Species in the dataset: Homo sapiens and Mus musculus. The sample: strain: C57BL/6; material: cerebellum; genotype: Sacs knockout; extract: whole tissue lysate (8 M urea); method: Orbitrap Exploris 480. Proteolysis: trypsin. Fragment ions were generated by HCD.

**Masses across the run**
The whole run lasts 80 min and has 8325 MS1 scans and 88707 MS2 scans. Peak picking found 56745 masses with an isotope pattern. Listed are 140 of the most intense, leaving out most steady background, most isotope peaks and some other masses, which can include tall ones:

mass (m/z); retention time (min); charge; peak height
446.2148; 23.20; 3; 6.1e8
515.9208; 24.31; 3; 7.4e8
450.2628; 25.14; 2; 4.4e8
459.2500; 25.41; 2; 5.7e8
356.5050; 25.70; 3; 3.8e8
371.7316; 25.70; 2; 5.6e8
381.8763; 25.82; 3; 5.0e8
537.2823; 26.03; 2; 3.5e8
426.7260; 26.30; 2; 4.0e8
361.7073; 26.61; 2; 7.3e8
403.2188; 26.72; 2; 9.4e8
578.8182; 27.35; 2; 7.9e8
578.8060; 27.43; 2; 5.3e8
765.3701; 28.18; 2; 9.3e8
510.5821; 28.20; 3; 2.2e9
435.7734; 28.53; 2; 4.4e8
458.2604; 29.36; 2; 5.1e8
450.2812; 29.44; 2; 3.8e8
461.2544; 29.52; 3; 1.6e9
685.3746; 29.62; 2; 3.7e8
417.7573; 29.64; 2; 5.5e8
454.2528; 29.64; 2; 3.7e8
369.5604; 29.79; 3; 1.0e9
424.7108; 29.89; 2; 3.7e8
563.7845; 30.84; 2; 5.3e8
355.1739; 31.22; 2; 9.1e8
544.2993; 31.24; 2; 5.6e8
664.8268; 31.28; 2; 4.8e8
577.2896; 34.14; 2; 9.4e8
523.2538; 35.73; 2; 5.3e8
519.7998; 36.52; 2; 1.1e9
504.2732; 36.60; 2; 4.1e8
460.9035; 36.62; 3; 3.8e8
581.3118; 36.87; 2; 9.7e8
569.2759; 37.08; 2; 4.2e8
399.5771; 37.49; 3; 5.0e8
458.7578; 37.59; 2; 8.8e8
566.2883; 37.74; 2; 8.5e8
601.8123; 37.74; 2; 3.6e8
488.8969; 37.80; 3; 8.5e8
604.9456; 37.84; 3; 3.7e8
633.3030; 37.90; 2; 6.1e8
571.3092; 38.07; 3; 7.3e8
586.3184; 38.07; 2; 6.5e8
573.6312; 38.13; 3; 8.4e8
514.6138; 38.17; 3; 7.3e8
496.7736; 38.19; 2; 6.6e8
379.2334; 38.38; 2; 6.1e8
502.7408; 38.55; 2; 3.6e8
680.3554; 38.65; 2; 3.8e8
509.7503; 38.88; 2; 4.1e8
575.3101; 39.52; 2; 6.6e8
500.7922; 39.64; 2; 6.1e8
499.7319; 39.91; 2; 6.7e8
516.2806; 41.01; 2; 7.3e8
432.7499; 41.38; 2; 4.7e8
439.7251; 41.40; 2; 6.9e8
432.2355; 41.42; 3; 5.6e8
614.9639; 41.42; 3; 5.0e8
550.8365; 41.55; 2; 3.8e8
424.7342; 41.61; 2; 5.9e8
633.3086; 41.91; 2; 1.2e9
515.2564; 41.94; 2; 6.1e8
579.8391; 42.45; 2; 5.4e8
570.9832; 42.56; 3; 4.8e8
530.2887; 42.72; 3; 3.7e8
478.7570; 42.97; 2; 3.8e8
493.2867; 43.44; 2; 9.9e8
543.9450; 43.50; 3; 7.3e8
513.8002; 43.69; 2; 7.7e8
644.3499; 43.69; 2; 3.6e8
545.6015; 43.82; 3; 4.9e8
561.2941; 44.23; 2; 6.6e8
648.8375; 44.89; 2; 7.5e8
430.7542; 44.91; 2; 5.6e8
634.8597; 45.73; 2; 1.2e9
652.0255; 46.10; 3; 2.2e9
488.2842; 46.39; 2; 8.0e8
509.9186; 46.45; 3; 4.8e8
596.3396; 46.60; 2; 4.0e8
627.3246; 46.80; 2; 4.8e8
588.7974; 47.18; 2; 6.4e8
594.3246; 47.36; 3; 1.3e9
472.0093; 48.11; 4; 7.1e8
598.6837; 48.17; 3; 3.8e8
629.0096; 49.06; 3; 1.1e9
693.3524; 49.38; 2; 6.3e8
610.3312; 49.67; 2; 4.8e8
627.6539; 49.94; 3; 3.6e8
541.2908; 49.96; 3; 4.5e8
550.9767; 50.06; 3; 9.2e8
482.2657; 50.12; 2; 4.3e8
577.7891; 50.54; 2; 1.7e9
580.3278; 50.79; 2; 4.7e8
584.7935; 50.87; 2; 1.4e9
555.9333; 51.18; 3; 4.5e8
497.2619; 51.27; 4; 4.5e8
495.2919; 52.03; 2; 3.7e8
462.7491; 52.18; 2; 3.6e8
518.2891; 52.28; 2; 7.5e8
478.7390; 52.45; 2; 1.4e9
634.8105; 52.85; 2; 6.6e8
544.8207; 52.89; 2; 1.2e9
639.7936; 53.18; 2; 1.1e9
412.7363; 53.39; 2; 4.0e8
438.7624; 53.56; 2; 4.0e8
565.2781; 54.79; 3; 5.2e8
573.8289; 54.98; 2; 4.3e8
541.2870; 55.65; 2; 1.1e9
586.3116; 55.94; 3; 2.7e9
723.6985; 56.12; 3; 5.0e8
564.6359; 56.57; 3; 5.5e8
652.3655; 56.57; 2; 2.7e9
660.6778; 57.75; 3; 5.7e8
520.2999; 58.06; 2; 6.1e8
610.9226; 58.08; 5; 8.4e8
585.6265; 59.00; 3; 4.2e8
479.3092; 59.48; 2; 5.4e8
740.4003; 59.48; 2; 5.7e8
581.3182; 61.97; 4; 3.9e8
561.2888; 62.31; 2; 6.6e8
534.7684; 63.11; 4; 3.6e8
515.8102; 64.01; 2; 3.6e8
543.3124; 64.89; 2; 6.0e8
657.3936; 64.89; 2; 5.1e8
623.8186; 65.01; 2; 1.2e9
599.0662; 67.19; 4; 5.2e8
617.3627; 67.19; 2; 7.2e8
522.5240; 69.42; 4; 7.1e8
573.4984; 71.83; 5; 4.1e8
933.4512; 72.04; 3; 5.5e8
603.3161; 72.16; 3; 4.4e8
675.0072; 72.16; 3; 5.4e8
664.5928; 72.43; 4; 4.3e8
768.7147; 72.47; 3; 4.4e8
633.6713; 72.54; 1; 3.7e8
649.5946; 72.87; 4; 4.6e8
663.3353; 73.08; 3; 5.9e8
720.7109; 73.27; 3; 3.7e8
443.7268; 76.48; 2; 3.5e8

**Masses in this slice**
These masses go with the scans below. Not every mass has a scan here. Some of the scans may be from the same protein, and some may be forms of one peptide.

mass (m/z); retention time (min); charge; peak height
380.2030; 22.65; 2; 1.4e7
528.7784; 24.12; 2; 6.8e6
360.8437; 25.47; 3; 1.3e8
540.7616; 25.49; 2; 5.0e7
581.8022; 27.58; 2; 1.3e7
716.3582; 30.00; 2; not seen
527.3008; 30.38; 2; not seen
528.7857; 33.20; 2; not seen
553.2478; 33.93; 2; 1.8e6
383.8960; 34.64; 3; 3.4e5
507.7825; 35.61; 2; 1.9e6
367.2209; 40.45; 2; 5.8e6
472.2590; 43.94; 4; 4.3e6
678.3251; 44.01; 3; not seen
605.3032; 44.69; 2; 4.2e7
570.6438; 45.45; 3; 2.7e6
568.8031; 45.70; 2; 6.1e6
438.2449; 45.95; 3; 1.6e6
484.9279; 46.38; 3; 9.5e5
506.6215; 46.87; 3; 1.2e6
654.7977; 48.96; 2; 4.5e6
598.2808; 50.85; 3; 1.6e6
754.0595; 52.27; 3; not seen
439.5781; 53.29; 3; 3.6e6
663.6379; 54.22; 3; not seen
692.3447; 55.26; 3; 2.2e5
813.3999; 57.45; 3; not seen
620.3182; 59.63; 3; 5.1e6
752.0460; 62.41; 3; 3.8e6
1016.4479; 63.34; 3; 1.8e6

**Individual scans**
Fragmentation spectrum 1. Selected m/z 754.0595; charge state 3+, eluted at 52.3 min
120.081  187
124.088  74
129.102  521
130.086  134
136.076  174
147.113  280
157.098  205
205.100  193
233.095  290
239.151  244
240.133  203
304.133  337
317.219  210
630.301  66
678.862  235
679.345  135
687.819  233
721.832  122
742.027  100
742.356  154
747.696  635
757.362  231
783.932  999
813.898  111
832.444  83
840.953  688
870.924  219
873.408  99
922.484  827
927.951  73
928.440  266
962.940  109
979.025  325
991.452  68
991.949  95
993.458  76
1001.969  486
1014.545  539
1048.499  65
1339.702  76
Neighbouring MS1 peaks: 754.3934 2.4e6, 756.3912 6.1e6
Possible peptides: {"TMALYNPIPVRQNC[Carbamidomethyl]LTVNR": "90%"}
From: Voltage-dependent P/Q-type calcium channel subunit alpha-1A (Cacna1a, P97445)
Labelled peaks: 136.076 is imm. Y; 205.100 is a2; 233.095 is b2; 304.133 is b3; 678.862 is y11^2; 783.932 is y13^2; 832.444 is y14-17^2; 840.953 is y14^2; 922.484 is y15^2; 979.025 is y16^2; 1014.545 is y17^2; 1339.702 is y11-17

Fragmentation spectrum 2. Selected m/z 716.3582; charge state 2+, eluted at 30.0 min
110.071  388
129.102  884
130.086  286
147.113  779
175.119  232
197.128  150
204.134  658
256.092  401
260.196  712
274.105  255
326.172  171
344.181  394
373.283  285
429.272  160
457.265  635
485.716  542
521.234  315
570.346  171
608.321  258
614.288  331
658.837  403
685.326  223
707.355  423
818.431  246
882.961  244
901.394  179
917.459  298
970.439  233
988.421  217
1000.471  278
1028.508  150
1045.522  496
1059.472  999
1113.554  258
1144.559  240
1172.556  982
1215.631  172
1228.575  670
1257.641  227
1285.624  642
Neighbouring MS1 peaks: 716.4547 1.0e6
Possible peptides: {"DTGIQVDRDLDGK": "99%"}
From: Nitric oxide synthase 1 (Nos1, Q9Z0J4)
Labelled peaks: 129.102 is y1-18; 130.086 is y1-17; 147.113 is y1; 204.134 is y2; 256.092 is b3-18; 274.105 is b3; 608.321 is y11^2; 658.837 is y12^2; 707.355 is p-18^2; 917.459 is y8; 1000.471 is b9; 1028.508 is y9-17; 1045.522 is y9; 1113.554 is b10; 1215.631 is y11; 1228.575 is b11; 1285.624 is b12

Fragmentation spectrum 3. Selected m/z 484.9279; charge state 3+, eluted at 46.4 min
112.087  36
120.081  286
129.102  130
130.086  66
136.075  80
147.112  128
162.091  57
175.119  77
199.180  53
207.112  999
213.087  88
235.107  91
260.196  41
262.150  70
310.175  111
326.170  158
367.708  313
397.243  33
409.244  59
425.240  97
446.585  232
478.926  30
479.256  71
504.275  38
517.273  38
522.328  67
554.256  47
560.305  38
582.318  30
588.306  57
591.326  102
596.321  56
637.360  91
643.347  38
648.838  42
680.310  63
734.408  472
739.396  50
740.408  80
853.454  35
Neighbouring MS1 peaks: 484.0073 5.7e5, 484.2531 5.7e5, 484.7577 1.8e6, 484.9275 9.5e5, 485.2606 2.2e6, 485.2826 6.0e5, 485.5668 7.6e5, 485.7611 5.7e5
Possible peptides: {"DRGFGFIRLESR": "90%"}
From: Paraspeckle component 1 (Pspc1, Q8R326)
Labelled peaks: 112.087 is imm. R-17; 120.081 is imm. F; 175.119 is y1; 262.150 is y2; 446.585 is y11^3; 478.926 is p-18^3; 479.256 is p-17^3; 504.275 is y4; 582.318 is y10-18^2; 591.326 is y10^2; 596.321 is b10^2; 643.347 is y5-17; 680.310 is b6

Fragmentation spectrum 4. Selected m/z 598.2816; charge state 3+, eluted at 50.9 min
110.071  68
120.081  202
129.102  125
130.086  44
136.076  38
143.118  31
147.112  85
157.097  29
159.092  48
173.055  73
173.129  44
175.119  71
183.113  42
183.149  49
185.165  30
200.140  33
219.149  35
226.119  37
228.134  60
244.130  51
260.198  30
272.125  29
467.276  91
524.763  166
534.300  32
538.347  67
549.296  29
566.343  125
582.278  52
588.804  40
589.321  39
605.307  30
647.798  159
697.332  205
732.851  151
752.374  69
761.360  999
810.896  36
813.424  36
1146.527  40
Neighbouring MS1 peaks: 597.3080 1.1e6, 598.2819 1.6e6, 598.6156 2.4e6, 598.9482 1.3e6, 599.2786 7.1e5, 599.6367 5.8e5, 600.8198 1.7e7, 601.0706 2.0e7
Possible peptides: {"DGVGAVMDSMELERQR": "99%"}
From: Elongation factor G, mitochondrial (Gfm1, Q8K0D5)
Labelled peaks: 129.102 is GV-28 internal; 157.097 is GV internal; 173.055 is b2; 175.119 is y1; 228.134 is VGA internal; 244.130 is a3; 272.125 is b3; 524.763 is y8^2; 582.278 is y9^2; 647.798 is y10^2; 697.332 is y11^2; 732.851 is y12^2; 761.360 is y13^2; 810.896 is y14^2; 813.424 is y6-17; 1146.527 is y9-17

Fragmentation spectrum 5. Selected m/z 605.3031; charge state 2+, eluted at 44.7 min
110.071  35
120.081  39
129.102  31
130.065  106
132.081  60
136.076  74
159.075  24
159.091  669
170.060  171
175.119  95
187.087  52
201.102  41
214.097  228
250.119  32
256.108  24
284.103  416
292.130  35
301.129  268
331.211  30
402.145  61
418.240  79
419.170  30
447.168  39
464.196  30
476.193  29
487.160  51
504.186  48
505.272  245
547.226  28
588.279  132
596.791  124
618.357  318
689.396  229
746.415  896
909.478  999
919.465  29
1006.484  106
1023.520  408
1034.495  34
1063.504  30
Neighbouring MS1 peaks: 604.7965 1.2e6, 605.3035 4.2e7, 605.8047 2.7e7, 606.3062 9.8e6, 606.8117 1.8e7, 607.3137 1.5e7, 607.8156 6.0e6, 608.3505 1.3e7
Possible peptides: {"WNYGALSSGVR": "99%"}
From: Ig gamma-3 chain C region (P03987)
Labelled peaks: 136.076 is imm. Y; 159.091 is imm. W; 175.119 is y1; 284.103 is b2-17; 292.130 is YGA internal; 301.129 is b2; 331.211 is y3; 418.240 is y4; 447.168 is b3-17; 464.196 is b3; 504.186 is b4-17; 505.272 is y5; 596.791 is p-17^2; 618.357 is y6; 689.396 is y7; 746.415 is y8; 909.478 is y9; 1023.520 is y10

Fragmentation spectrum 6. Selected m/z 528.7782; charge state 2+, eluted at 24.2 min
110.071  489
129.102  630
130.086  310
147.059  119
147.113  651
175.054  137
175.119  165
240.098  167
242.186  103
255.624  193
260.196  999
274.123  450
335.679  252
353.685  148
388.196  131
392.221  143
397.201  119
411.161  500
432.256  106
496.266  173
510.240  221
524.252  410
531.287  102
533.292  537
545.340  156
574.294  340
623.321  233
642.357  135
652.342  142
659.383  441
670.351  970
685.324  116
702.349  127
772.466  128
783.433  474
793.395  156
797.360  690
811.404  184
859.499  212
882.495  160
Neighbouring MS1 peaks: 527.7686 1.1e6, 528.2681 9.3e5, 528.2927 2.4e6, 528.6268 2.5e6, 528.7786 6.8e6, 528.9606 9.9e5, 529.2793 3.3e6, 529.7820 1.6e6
Possible peptides: {"ACVIHGTDLK": "99%"}
From: Sodium/potassium-transporting ATPase subunit alpha-3 (Atp1a3, Q6PIC6)
Labelled peaks: 110.071 is imm. H; 129.102 is y1-18; 130.086 is y1-17; 147.059 is a2; 147.113 is y1; 175.054 is b2; 242.186 is y2-18; 260.196 is y2; 274.123 is b3; 335.679 is y6^2; 392.221 is y7^2; 411.161 is HGTD internal; 533.292 is y5; 652.342 is y6-18; 670.351 is y6; 783.433 is y7; 797.360 is b8

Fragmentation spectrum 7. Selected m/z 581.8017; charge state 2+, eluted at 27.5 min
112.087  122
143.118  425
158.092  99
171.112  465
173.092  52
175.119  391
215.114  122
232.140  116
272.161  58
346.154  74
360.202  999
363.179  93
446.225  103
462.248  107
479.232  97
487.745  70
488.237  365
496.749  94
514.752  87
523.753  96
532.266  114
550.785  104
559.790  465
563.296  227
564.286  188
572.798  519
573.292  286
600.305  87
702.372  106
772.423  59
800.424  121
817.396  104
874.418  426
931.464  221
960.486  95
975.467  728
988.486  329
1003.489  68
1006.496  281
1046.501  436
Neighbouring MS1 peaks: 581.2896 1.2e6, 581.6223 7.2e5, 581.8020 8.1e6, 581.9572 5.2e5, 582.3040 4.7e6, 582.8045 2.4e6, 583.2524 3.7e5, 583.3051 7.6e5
Possible peptides: {"VATGDRTVMGR": "99%"}
From: Sodium/potassium-transporting ATPase subunit alpha-3 (Atp1a3, Q6PIC6)
Labelled peaks: 112.087 is imm. R-17; 143.118 is a2; 158.092 is y1-17; 171.112 is b2; 173.092 is AT internal; 175.119 is y1; 215.114 is y2-17; 232.140 is y2; 272.161 is b3; 346.154 is y3-17; 360.202 is y6^2; 363.179 is y3; 446.225 is y8^2; 462.248 is y4; 487.745 is y9-18^2; 488.237 is y9-17^2; 496.749 is y9^2; 523.753 is y10-17^2; 532.266 is y10^2; 563.296 is y5; 572.798 is p-18^2; 573.292 is p-17^2; 600.305 is b6; 702.372 is y6-17; 800.424 is b8; 817.396 is y7-17; 874.418 is y8-17; 931.464 is b9; 960.486 is a10; 975.467 is y9-17; 988.486 is b10; 1046.501 is y10-17

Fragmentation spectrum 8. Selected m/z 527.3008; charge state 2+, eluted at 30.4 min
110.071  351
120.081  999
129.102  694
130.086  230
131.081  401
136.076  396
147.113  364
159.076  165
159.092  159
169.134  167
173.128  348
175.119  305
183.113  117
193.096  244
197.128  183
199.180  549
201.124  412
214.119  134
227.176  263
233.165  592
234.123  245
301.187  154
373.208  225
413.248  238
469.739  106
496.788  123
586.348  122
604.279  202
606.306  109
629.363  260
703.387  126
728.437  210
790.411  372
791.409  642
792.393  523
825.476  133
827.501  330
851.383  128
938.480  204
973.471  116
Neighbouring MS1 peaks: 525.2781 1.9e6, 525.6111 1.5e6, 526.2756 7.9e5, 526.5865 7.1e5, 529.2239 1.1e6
Possible peptides: {"DIPVTVQPGK": "99%"}
From: TP53-binding protein 1 (Tp53bp1, P70399)
Labelled peaks: 129.102 is y1-18; 130.086 is y1-17; 147.113 is y1; 201.124 is a2; 301.187 is y3; 413.248 is y8^2; 629.363 is y6; 728.437 is y7; 825.476 is y8

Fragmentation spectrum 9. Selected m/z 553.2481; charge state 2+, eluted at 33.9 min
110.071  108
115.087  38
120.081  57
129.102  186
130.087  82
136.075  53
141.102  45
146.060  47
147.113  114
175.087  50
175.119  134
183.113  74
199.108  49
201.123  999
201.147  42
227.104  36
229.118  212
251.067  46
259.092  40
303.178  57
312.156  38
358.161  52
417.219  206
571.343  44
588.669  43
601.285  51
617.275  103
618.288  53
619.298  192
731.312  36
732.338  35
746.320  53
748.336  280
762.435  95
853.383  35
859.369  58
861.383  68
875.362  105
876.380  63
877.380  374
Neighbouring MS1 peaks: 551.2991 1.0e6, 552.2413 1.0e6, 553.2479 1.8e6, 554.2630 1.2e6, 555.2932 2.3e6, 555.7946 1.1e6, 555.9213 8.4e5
Possible peptides: {"DLEEW[Oxidation]NQR": "90%"}
From: Clathrin light chain B (Cltb, Q6IRU5)
Labelled peaks: 175.119 is y1; 201.123 is a2; 229.118 is b2; 259.092 is EE internal; 303.178 is y2; 358.161 is b3; 417.219 is y3; 601.285 is y4-18; 619.298 is y4; 731.312 is y5-17; 748.336 is y5; 859.369 is y6-18; 877.380 is y6

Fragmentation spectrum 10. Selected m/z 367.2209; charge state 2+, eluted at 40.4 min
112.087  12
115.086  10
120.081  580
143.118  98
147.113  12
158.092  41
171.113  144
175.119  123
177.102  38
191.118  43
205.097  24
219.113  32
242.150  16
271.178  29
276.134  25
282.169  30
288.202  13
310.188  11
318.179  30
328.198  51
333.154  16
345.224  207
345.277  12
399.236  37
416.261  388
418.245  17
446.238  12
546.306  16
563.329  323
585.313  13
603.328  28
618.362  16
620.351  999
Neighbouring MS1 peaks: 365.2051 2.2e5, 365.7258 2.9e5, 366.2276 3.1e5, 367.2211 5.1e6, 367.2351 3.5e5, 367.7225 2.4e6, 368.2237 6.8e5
Possible peptides: {"LGFAGLR": "90%"}
From: Chronophin (Pdxp, P60487)
Labelled peaks: 112.087 is imm. R-17; 120.081 is imm. F; 143.118 is a2; 158.092 is y1-17; 171.113 is b2; 175.119 is y1; 177.102 is GF-28 internal; 191.118 is FA-28 internal; 205.097 is GF internal; 219.113 is FA internal; 242.150 is AGL internal; 271.178 is y2-17; 276.134 is GFA internal; 282.169 is y5^2; 288.202 is y2; 318.179 is b3; 328.198 is y3-17; 333.154 is GFAG internal; 345.224 is y3; 399.236 is y4-17; 416.261 is y4; 418.245 is a5; 446.238 is b5; 546.306 is y5-17; 563.329 is y5; 603.328 is y6-17; 620.351 is y6

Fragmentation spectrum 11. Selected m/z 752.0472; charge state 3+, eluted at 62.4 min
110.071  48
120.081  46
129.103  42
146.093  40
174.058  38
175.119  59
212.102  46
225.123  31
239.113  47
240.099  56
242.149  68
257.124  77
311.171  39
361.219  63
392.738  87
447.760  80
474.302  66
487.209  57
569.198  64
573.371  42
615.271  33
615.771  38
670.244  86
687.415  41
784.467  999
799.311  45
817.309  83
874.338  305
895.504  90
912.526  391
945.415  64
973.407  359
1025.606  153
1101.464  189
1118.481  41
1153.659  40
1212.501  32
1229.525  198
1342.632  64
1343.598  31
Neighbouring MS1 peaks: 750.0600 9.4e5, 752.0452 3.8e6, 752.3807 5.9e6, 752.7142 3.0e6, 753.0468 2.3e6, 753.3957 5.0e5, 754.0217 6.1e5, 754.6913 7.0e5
Possible peptides: {"[Acetyl]-MEEHTFGVQQIQPNVISVR": "99%"}
From: Nitric oxide synthase 1 (Nos1, Q9Z0J4)
Labelled peaks: 110.071 is imm. H; 120.081 is imm. F; 174.058 is b1; 175.119 is y1; 212.102 is PN internal; 239.113 is HT internal; 242.149 is QI internal; 257.124 is QQ internal; 311.171 is PNV internal; 361.219 is y3; 392.738 is y7^2; 447.760 is y8-18^2; 474.302 is y4; 487.209 is b8^2; 569.198 is b4; 573.371 is y5; 615.271 is b10^2; 615.771 is b10^2 isotope; 670.244 is b5; 687.415 is y6; 784.467 is y7; 799.311 is b6-18; 817.309 is b6; 874.338 is b7; 895.504 is y8-17; 912.526 is y8; 945.415 is a8; 973.407 is b8; 1025.606 is y9; 1101.464 is b9; 1153.659 is y10; 1212.501 is b10-17; 1229.525 is b10

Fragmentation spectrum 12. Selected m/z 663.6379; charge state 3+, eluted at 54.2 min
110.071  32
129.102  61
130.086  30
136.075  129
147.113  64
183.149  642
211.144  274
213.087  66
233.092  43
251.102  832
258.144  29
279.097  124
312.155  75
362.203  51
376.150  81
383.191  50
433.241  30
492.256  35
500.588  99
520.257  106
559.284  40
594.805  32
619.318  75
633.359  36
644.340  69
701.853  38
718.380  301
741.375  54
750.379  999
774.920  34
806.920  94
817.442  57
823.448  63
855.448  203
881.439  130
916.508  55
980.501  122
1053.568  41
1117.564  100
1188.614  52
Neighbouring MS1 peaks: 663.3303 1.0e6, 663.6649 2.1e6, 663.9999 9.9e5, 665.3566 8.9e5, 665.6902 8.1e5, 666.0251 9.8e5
Possible peptides: {"DYC[Carbamidomethyl]DNSRYNILEEVAK": "60%"}
From: Nitric oxide synthase 1 (Nos1, Q9Z0J4), if the peptide is right
Labelled peaks: 129.102 is y1-18; 130.086 is y1-17; 136.075 is imm. Y; 147.113 is y1; 251.102 is a2; 279.097 is b2; 718.380 is y12^2
Looks chimeric with: DYPLPDVAHVTM[Oxidation]LSASQK [z=3] - 362.203 is y3; 376.150 is b3; 433.241 is y4; 633.359 is y6; 881.439 is y8; 980.501 is y9; 1117.564 is y10

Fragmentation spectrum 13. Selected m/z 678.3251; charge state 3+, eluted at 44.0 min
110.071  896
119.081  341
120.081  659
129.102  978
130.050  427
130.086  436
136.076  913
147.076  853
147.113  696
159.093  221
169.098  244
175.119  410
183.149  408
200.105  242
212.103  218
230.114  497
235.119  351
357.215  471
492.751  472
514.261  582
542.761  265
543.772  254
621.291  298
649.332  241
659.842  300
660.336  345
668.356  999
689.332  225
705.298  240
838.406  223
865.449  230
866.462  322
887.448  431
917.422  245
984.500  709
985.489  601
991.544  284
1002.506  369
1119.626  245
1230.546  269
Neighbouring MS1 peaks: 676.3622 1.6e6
Possible peptides: no confident match

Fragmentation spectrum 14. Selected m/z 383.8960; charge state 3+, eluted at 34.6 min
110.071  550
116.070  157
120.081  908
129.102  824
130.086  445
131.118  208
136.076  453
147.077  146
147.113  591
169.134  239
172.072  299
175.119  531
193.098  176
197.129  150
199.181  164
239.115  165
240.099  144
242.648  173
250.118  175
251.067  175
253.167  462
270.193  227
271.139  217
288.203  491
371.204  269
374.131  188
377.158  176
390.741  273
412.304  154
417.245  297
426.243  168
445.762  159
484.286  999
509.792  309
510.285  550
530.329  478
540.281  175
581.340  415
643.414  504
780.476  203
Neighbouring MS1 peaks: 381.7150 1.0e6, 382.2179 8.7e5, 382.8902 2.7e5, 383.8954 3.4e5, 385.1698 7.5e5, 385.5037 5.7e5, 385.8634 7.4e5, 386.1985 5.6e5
Possible peptides: {"LQQHLLEIR": "98%"}
From: Coiled-coil domain-containing protein 85C (Ccdc85c, E9Q6B2)
Labelled peaks: 110.071 is imm. H; 175.119 is y1; 270.193 is y2-18; 288.203 is y2; 390.741 is y6^2; 417.245 is y3; 445.762 is y7-18^2; 509.792 is y8-18^2; 510.285 is y8-17^2; 530.329 is y4; 643.414 is y5; 780.476 is y6

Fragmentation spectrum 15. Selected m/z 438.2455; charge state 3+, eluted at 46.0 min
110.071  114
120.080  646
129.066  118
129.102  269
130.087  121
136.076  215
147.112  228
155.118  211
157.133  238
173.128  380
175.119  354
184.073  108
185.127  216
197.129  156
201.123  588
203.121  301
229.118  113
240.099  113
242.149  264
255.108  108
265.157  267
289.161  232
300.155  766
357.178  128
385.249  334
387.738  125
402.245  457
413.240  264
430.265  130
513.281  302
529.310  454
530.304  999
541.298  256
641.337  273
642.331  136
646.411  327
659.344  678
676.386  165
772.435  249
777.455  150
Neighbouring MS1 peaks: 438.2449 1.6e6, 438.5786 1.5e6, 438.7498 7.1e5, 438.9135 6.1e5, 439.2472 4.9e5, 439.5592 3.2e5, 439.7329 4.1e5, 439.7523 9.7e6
Possible peptides: {"LADIQIEQLNR": "99%"}
From: Prefoldin subunit 1 (Pfdn1, Q9CWM4)
Labelled peaks: 157.133 is a2; 175.119 is y1; 185.127 is b2; 201.123 is DI-28 internal; 229.118 is DI internal; 242.149 is IQ internal; 289.161 is y2; 300.155 is b3; 357.178 is DIQ internal; 402.245 is y3; 413.240 is b4; 513.281 is y4-17; 530.304 is y4; 541.298 is b5; 641.337 is y5-18; 642.331 is y5-17; 659.344 is y5; 772.435 is y6

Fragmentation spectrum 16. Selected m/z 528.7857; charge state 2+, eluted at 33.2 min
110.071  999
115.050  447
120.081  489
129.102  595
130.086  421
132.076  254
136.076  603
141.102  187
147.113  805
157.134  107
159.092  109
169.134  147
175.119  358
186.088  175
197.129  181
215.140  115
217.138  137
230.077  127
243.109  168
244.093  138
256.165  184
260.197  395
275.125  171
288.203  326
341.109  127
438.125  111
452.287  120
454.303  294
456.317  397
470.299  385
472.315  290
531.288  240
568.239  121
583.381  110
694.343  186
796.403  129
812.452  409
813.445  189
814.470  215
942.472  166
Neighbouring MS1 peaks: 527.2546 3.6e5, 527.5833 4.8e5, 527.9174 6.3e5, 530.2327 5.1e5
Possible peptides: {"GGQDNIP[Oxidation]VLK": "70%"}
From: Sodium/potassium-transporting ATPase subunit alpha-3 (Atp1a3, Q6PIC6), if the peptide is right
Labelled peaks: 115.050 is b2; 129.102 is y1-18; 130.086 is y1-17; 147.113 is y1; 243.109 is b3; 260.197 is y2; 341.109 is b4-17; 454.303 is y4-18; 472.315 is y4; 568.239 is b6-17; 814.470 is y7

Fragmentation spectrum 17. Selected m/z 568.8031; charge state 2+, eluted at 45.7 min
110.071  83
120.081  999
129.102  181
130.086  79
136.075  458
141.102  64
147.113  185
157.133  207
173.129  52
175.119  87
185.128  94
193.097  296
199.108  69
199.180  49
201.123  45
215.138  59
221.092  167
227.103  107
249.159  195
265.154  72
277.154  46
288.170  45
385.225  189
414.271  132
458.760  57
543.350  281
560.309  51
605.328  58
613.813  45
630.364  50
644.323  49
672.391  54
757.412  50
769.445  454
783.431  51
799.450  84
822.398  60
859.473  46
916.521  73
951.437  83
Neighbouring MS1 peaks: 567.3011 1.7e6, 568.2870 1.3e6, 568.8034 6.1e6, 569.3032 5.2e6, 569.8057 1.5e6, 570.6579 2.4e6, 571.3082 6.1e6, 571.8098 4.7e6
Possible peptides: {"GYFPEPVTVK": "90%"}
From: Ig gamma-3 chain C region (P03987)
Labelled peaks: 120.081 is imm. F; 129.102 is y1-18; 130.086 is y1-17; 136.075 is imm. Y; 147.113 is y1; 173.129 is VT-28 internal; 193.097 is a2; 199.108 is PE-28 internal; 201.123 is VT internal; 221.092 is b2; 227.103 is PE internal; 385.225 is y7^2; 458.760 is y8^2; 543.350 is y5; 672.391 is y6; 769.445 is y7; 916.521 is y8

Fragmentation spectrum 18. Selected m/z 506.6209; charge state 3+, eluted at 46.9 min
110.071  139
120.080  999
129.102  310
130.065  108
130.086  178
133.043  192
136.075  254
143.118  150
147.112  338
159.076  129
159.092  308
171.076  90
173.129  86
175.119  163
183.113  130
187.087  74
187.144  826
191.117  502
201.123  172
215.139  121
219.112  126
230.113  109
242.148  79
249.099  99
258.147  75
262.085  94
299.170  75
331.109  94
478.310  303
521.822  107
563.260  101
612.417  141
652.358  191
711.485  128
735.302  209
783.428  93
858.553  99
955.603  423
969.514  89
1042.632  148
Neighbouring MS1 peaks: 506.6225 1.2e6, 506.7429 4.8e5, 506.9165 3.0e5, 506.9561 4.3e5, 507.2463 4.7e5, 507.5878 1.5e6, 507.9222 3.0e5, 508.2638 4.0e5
Possible peptides: {"TLC[Carbamidomethyl]TSPFVLRPVK": "99%"}
From: CST complex subunit CTC1 (Ctc1, Q5SUQ9)
Labelled peaks: 120.080 is imm. F; 129.102 is y1-18; 130.086 is y1-17; 133.043 is imm. C(cam); 147.112 is y1; 187.144 is a2; 215.139 is b2; 262.085 is C[Carbamidomethyl]T internal; 478.310 is y8^2; 521.822 is y9^2; 612.417 is y5; 652.358 is y11^2; 711.485 is y6; 858.553 is y7; 955.603 is y8; 1042.632 is y9

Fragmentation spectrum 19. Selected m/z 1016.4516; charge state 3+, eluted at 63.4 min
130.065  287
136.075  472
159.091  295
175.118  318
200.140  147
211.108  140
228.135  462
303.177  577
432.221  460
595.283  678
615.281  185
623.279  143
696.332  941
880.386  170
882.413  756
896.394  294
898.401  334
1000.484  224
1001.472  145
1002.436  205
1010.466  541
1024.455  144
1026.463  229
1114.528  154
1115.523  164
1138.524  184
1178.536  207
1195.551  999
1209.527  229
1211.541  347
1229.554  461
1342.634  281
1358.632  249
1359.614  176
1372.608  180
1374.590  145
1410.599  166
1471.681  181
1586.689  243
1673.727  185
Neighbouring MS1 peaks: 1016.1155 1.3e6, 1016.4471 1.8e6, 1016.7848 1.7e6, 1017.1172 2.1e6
Possible peptides: unknown

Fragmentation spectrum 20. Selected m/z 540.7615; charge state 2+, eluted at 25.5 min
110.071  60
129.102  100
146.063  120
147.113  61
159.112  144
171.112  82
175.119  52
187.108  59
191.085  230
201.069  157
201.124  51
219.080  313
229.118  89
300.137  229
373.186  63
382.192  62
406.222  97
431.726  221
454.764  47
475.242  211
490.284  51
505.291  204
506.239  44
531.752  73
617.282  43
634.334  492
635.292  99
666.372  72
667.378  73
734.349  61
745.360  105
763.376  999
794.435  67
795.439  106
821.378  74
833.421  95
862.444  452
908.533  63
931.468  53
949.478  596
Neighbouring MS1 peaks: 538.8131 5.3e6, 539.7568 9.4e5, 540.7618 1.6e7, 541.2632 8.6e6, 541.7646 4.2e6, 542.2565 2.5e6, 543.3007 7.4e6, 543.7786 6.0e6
Possible peptides: {"MSVEEVCRK": "99%"}
From: Sodium/potassium-transporting ATPase subunit alpha-3 (Atp1a3, Q6PIC6)
Labelled peaks: 129.102 is y1-18; 147.113 is y1; 159.112 is SV-28 internal; 187.108 is SV internal; 191.085 is a2; 201.069 is b2-18; 201.124 is VE-28 internal; 219.080 is b2; 229.118 is VE internal; 300.137 is b3-18; 373.186 is y6-18^2; 382.192 is y6^2; 406.222 is y3; 431.726 is y7^2; 475.242 is y8^2; 505.291 is y4; 531.752 is p-18^2; 634.334 is y5; 745.360 is y6-18; 763.376 is y6; 862.444 is y7; 931.468 is y8-18; 949.478 is y8

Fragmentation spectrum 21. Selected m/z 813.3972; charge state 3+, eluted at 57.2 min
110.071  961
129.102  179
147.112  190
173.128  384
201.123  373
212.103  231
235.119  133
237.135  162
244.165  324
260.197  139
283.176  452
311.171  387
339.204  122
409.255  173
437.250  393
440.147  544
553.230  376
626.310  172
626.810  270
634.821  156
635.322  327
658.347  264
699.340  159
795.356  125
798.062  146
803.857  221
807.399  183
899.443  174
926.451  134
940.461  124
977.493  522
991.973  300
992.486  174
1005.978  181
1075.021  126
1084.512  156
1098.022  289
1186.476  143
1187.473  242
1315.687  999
Possible peptides: no peptide assigned

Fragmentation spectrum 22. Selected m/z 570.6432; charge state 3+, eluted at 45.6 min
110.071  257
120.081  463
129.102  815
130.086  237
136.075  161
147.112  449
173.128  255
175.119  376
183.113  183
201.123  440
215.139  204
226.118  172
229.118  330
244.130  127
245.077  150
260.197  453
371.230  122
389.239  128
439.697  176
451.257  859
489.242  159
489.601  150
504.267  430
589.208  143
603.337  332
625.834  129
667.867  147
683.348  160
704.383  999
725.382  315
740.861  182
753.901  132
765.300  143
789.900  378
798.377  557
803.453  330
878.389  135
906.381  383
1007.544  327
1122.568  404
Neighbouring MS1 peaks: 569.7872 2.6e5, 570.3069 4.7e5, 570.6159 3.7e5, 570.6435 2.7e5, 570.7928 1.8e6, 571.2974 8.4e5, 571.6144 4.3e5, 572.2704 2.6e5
Possible peptides: {"LEDSRYGRLPFSIR isolated at M+1": "50%"}
From: Cytoplasmic aconitate hydratase (Aco1, P28271), if the peptide is right
Labelled peaks: 120.081 is imm. F; 136.075 is imm. Y; 175.119 is y1; 215.139 is a2; 451.257 is y11^3; 489.242 is b8^2; 489.601 is y12^3; 667.867 is y11-17^2; 725.382 is y12-17^2; 789.900 is y13-17^2

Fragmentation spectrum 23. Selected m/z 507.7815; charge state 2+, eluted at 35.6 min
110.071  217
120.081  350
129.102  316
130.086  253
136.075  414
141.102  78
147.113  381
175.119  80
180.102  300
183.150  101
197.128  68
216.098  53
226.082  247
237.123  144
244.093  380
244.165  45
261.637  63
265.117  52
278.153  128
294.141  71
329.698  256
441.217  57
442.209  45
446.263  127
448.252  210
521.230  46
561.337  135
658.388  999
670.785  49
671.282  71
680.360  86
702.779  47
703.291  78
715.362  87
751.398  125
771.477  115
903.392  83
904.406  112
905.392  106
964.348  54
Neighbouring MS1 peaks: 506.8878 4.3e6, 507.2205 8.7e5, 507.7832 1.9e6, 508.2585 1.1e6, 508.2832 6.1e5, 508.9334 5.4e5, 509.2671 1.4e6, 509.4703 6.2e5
Possible peptides: {"ENLPLSVSR": "99%"}
From: Mitochondrial calcium uniporter regulator 1 (Mcur1, Q9CXD6)
Labelled peaks: 175.119 is y1; 216.098 is a2; 226.082 is b2-18; 244.093 is b2; 329.698 is y6^2; 448.252 is y4; 561.337 is y5; 658.388 is y6; 771.477 is y7

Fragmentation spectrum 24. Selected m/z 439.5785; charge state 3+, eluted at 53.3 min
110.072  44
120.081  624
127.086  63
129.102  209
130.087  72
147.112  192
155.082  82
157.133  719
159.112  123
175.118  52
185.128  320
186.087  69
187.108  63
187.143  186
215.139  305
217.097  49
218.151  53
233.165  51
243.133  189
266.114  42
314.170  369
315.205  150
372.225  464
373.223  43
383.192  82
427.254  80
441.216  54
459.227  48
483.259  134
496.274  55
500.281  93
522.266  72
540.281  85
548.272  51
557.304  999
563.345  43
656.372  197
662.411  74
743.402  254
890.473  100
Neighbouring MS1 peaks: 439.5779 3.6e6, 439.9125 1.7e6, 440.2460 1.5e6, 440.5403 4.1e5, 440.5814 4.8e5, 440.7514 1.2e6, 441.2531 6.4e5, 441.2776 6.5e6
Possible peptides: {"AIELFSVGQGPAK": "99%"}
From: Glycylpeptide N-tetradecanoyltransferase 1 (Nmt1, O70310)
Labelled peaks: 120.081 is imm. F; 127.086 is GP-28 internal; 129.102 is y1-18; 130.087 is y1-17; 147.112 is y1; 155.082 is GP internal; 157.133 is a2; 159.112 is SV-28 internal; 185.128 is b2; 186.087 is GQ internal; 187.108 is SV internal; 215.139 is IE-28 internal; 218.151 is y2; 243.133 is IE internal; 314.170 is b3; 315.205 is y3; 372.225 is y4; 427.254 is b4; 483.259 is y5-17; 500.281 is y5; 540.281 is y6-17; 557.304 is y6; 656.372 is y7; 743.402 is y8; 890.473 is y9

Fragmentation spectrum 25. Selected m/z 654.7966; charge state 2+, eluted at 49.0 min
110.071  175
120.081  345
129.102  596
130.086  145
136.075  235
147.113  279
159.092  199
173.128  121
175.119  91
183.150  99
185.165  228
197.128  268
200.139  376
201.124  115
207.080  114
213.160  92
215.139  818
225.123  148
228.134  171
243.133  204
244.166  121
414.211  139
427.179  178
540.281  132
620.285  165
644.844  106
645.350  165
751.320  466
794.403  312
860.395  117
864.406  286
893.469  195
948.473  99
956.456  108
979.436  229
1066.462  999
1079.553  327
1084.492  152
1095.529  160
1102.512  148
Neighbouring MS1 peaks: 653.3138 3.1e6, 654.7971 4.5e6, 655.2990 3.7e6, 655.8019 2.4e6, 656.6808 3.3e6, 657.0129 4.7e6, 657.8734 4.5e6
Possible peptides: {"ELSDIMREQMG": "99%"}
From: Dedicator of cytokinesis protein 9 (Dock9, Q8BIK4)
Labelled peaks: 173.128 is LS-28 internal; 201.124 is LS internal; 207.080 is y2; 215.139 is a2; 225.123 is b2-18; 243.133 is b2; 414.211 is b7-18^2; 427.179 is b4-18; 620.285 is y5; 751.320 is y6; 864.406 is y7; 956.456 is b8-18; 979.436 is y8; 1066.462 is y9; 1084.492 is b9-18; 1102.512 is b9

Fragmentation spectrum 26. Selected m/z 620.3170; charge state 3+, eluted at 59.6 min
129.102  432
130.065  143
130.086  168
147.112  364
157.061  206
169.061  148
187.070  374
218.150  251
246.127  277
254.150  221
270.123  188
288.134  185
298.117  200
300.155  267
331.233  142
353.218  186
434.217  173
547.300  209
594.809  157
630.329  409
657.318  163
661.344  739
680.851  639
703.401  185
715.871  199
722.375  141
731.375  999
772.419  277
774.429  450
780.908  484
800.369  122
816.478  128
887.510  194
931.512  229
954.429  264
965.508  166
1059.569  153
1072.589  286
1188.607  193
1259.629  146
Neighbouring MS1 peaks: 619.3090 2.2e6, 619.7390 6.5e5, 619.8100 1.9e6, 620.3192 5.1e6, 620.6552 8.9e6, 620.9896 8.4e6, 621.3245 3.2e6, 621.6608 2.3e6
Possible peptides: {"EWLDDKGQILNIQMR": "90%"}
From: Lupus La protein homolog (Ssb, P32067)
Labelled peaks: 288.134 is a2; 298.117 is b2-18; 434.217 is y3; 547.300 is y4; 661.344 is y5; 715.871 is y12^2; 772.419 is y13^2; 774.429 is y6; 887.510 is y7; 954.429 is b8-18; 1072.589 is y9

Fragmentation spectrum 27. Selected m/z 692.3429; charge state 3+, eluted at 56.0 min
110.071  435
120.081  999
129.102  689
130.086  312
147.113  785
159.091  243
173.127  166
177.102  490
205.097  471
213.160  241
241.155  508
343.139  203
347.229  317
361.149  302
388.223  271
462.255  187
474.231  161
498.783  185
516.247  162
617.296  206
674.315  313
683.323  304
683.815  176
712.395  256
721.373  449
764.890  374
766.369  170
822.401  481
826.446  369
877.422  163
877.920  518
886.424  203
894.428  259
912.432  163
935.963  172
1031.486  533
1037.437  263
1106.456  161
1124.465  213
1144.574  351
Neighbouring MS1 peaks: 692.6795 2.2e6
Possible peptides: {"GFVQDSPTVIHQVDETFR": "99%"}
From: Protein OSCP1 (Oscp1, Q8BHW2)
Labelled peaks: 110.071 is imm. H; 120.081 is imm. F; 177.102 is a2; 205.097 is b2; 213.160 is VI internal; 516.247 is y8^2; 721.373 is y12^2; 764.890 is y13^2; 766.369 is y6; 822.401 is y14^2; 877.422 is b16^2; 877.920 is y15-17^2; 886.424 is y15^2; 894.428 is y7; 935.963 is y16^2; 1031.486 is y8; 1144.574 is y9

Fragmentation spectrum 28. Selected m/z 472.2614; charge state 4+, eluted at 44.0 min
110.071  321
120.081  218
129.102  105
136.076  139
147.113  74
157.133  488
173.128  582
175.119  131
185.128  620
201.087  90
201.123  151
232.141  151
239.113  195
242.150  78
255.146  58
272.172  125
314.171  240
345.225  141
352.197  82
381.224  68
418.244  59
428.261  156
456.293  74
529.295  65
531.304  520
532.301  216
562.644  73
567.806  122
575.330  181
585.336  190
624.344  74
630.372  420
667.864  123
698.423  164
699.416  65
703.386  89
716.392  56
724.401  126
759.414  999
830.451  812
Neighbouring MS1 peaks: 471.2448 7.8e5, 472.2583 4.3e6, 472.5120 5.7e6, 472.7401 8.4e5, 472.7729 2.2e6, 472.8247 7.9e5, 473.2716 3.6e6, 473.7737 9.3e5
Possible peptides: {"SLTHLSLANNHLEALPR": "99%"}
From: Leucine-rich repeat LGI family member 4 (Lgi4, Q8K1S1)
Labelled peaks: 110.071 is imm. H; 173.128 is a2; 175.119 is y1; 201.123 is b2; 255.146 is y2-17; 272.172 is y2; 314.171 is LEA internal; 352.197 is LTH internal; 418.244 is y7^2; 456.293 is y4; 562.644 is y15^3; 567.806 is y10^2; 585.336 is y5; 624.344 is y11^2; 667.864 is y12^2; 698.423 is y6; 724.401 is y13^2

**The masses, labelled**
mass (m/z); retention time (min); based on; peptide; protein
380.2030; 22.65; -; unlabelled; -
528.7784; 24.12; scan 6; ACVIHGTDLK; Atp1a3
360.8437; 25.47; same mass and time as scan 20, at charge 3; MSVEEVCRK; Atp1a3
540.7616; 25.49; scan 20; MSVEEVCRK; Atp1a3
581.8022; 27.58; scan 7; VATGDRTVMGR; Atp1a3
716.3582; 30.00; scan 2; DTGIQVDRDLDGK; Nos1
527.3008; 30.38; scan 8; DIPVTVQPGK; Tp53bp1
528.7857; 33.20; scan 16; GGQDNIP[Oxidation]VLK (uncertain); Atp1a3, if the peptide is right
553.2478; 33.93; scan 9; DLEEW[Oxidation]NQR; Cltb
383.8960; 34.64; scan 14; LQQHLLEIR; Ccdc85c
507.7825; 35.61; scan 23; ENLPLSVSR; Mcur1
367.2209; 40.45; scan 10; LGFAGLR; Pdxp
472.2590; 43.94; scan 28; SLTHLSLANNHLEALPR; Lgi4
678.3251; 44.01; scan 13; unlabelled; -
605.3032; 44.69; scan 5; WNYGALSSGVR; Ig gamma-3 chain C region (P03987)
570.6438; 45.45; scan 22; LEDSRYGRLPFSIR isolated at M+1 (only a guess); Aco1, if the peptide is right
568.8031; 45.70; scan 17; GYFPEPVTVK; Ig gamma-3 chain C region (P03987)
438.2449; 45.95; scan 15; LADIQIEQLNR; Pfdn1
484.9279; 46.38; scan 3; DRGFGFIRLESR; Pspc1
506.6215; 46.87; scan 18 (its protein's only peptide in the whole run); TLC[Carbamidomethyl]TSPFVLRPVK; Ctc1 (rests on one peptide)
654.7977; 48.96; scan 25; ELSDIMREQMG; Dock9
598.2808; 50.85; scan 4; DGVGAVMDSMELERQR; Gfm1
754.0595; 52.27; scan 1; TMALYNPIPVRQNC[Carbamidomethyl]LTVNR; Cacna1a
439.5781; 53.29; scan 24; AIELFSVGQGPAK; Nmt1
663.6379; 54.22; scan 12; DYC[Carbamidomethyl]DNSRYNILEEVAK (uncertain); Nos1, if the peptide is right
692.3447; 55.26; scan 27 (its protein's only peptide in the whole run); GFVQDSPTVIHQVDETFR; Oscp1 (rests on one peptide)
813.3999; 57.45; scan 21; unlabelled; -
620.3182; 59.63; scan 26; EWLDDKGQILNIQMR; Ssb
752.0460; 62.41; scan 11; [Acetyl]-MEEHTFGVQQIQPNVISVR; Nos1
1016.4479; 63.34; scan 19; unlabelled; -

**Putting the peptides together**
- Scans 2 and 11: 2 peptides of Nitric oxide synthase 1 (Nos1, Q9Z0J4). These scans cover residues 1-19 and 230-242 of its 1429 residues. Scan 12 may belong here too.
- Scans 5 and 17: 2 peptides of Ig gamma-3 chain C region (P03987). These scans cover residues 30-50 of its 398 residues.
- Scans 6, 7 and 20: 3 peptides of Sodium/potassium-transporting ATPase subunit alpha-3 (Atp1a3, Q6PIC6). These scans cover residues 36-44, 249-259 and 652-661 of its 1013 residues. Scan 16 may belong here too.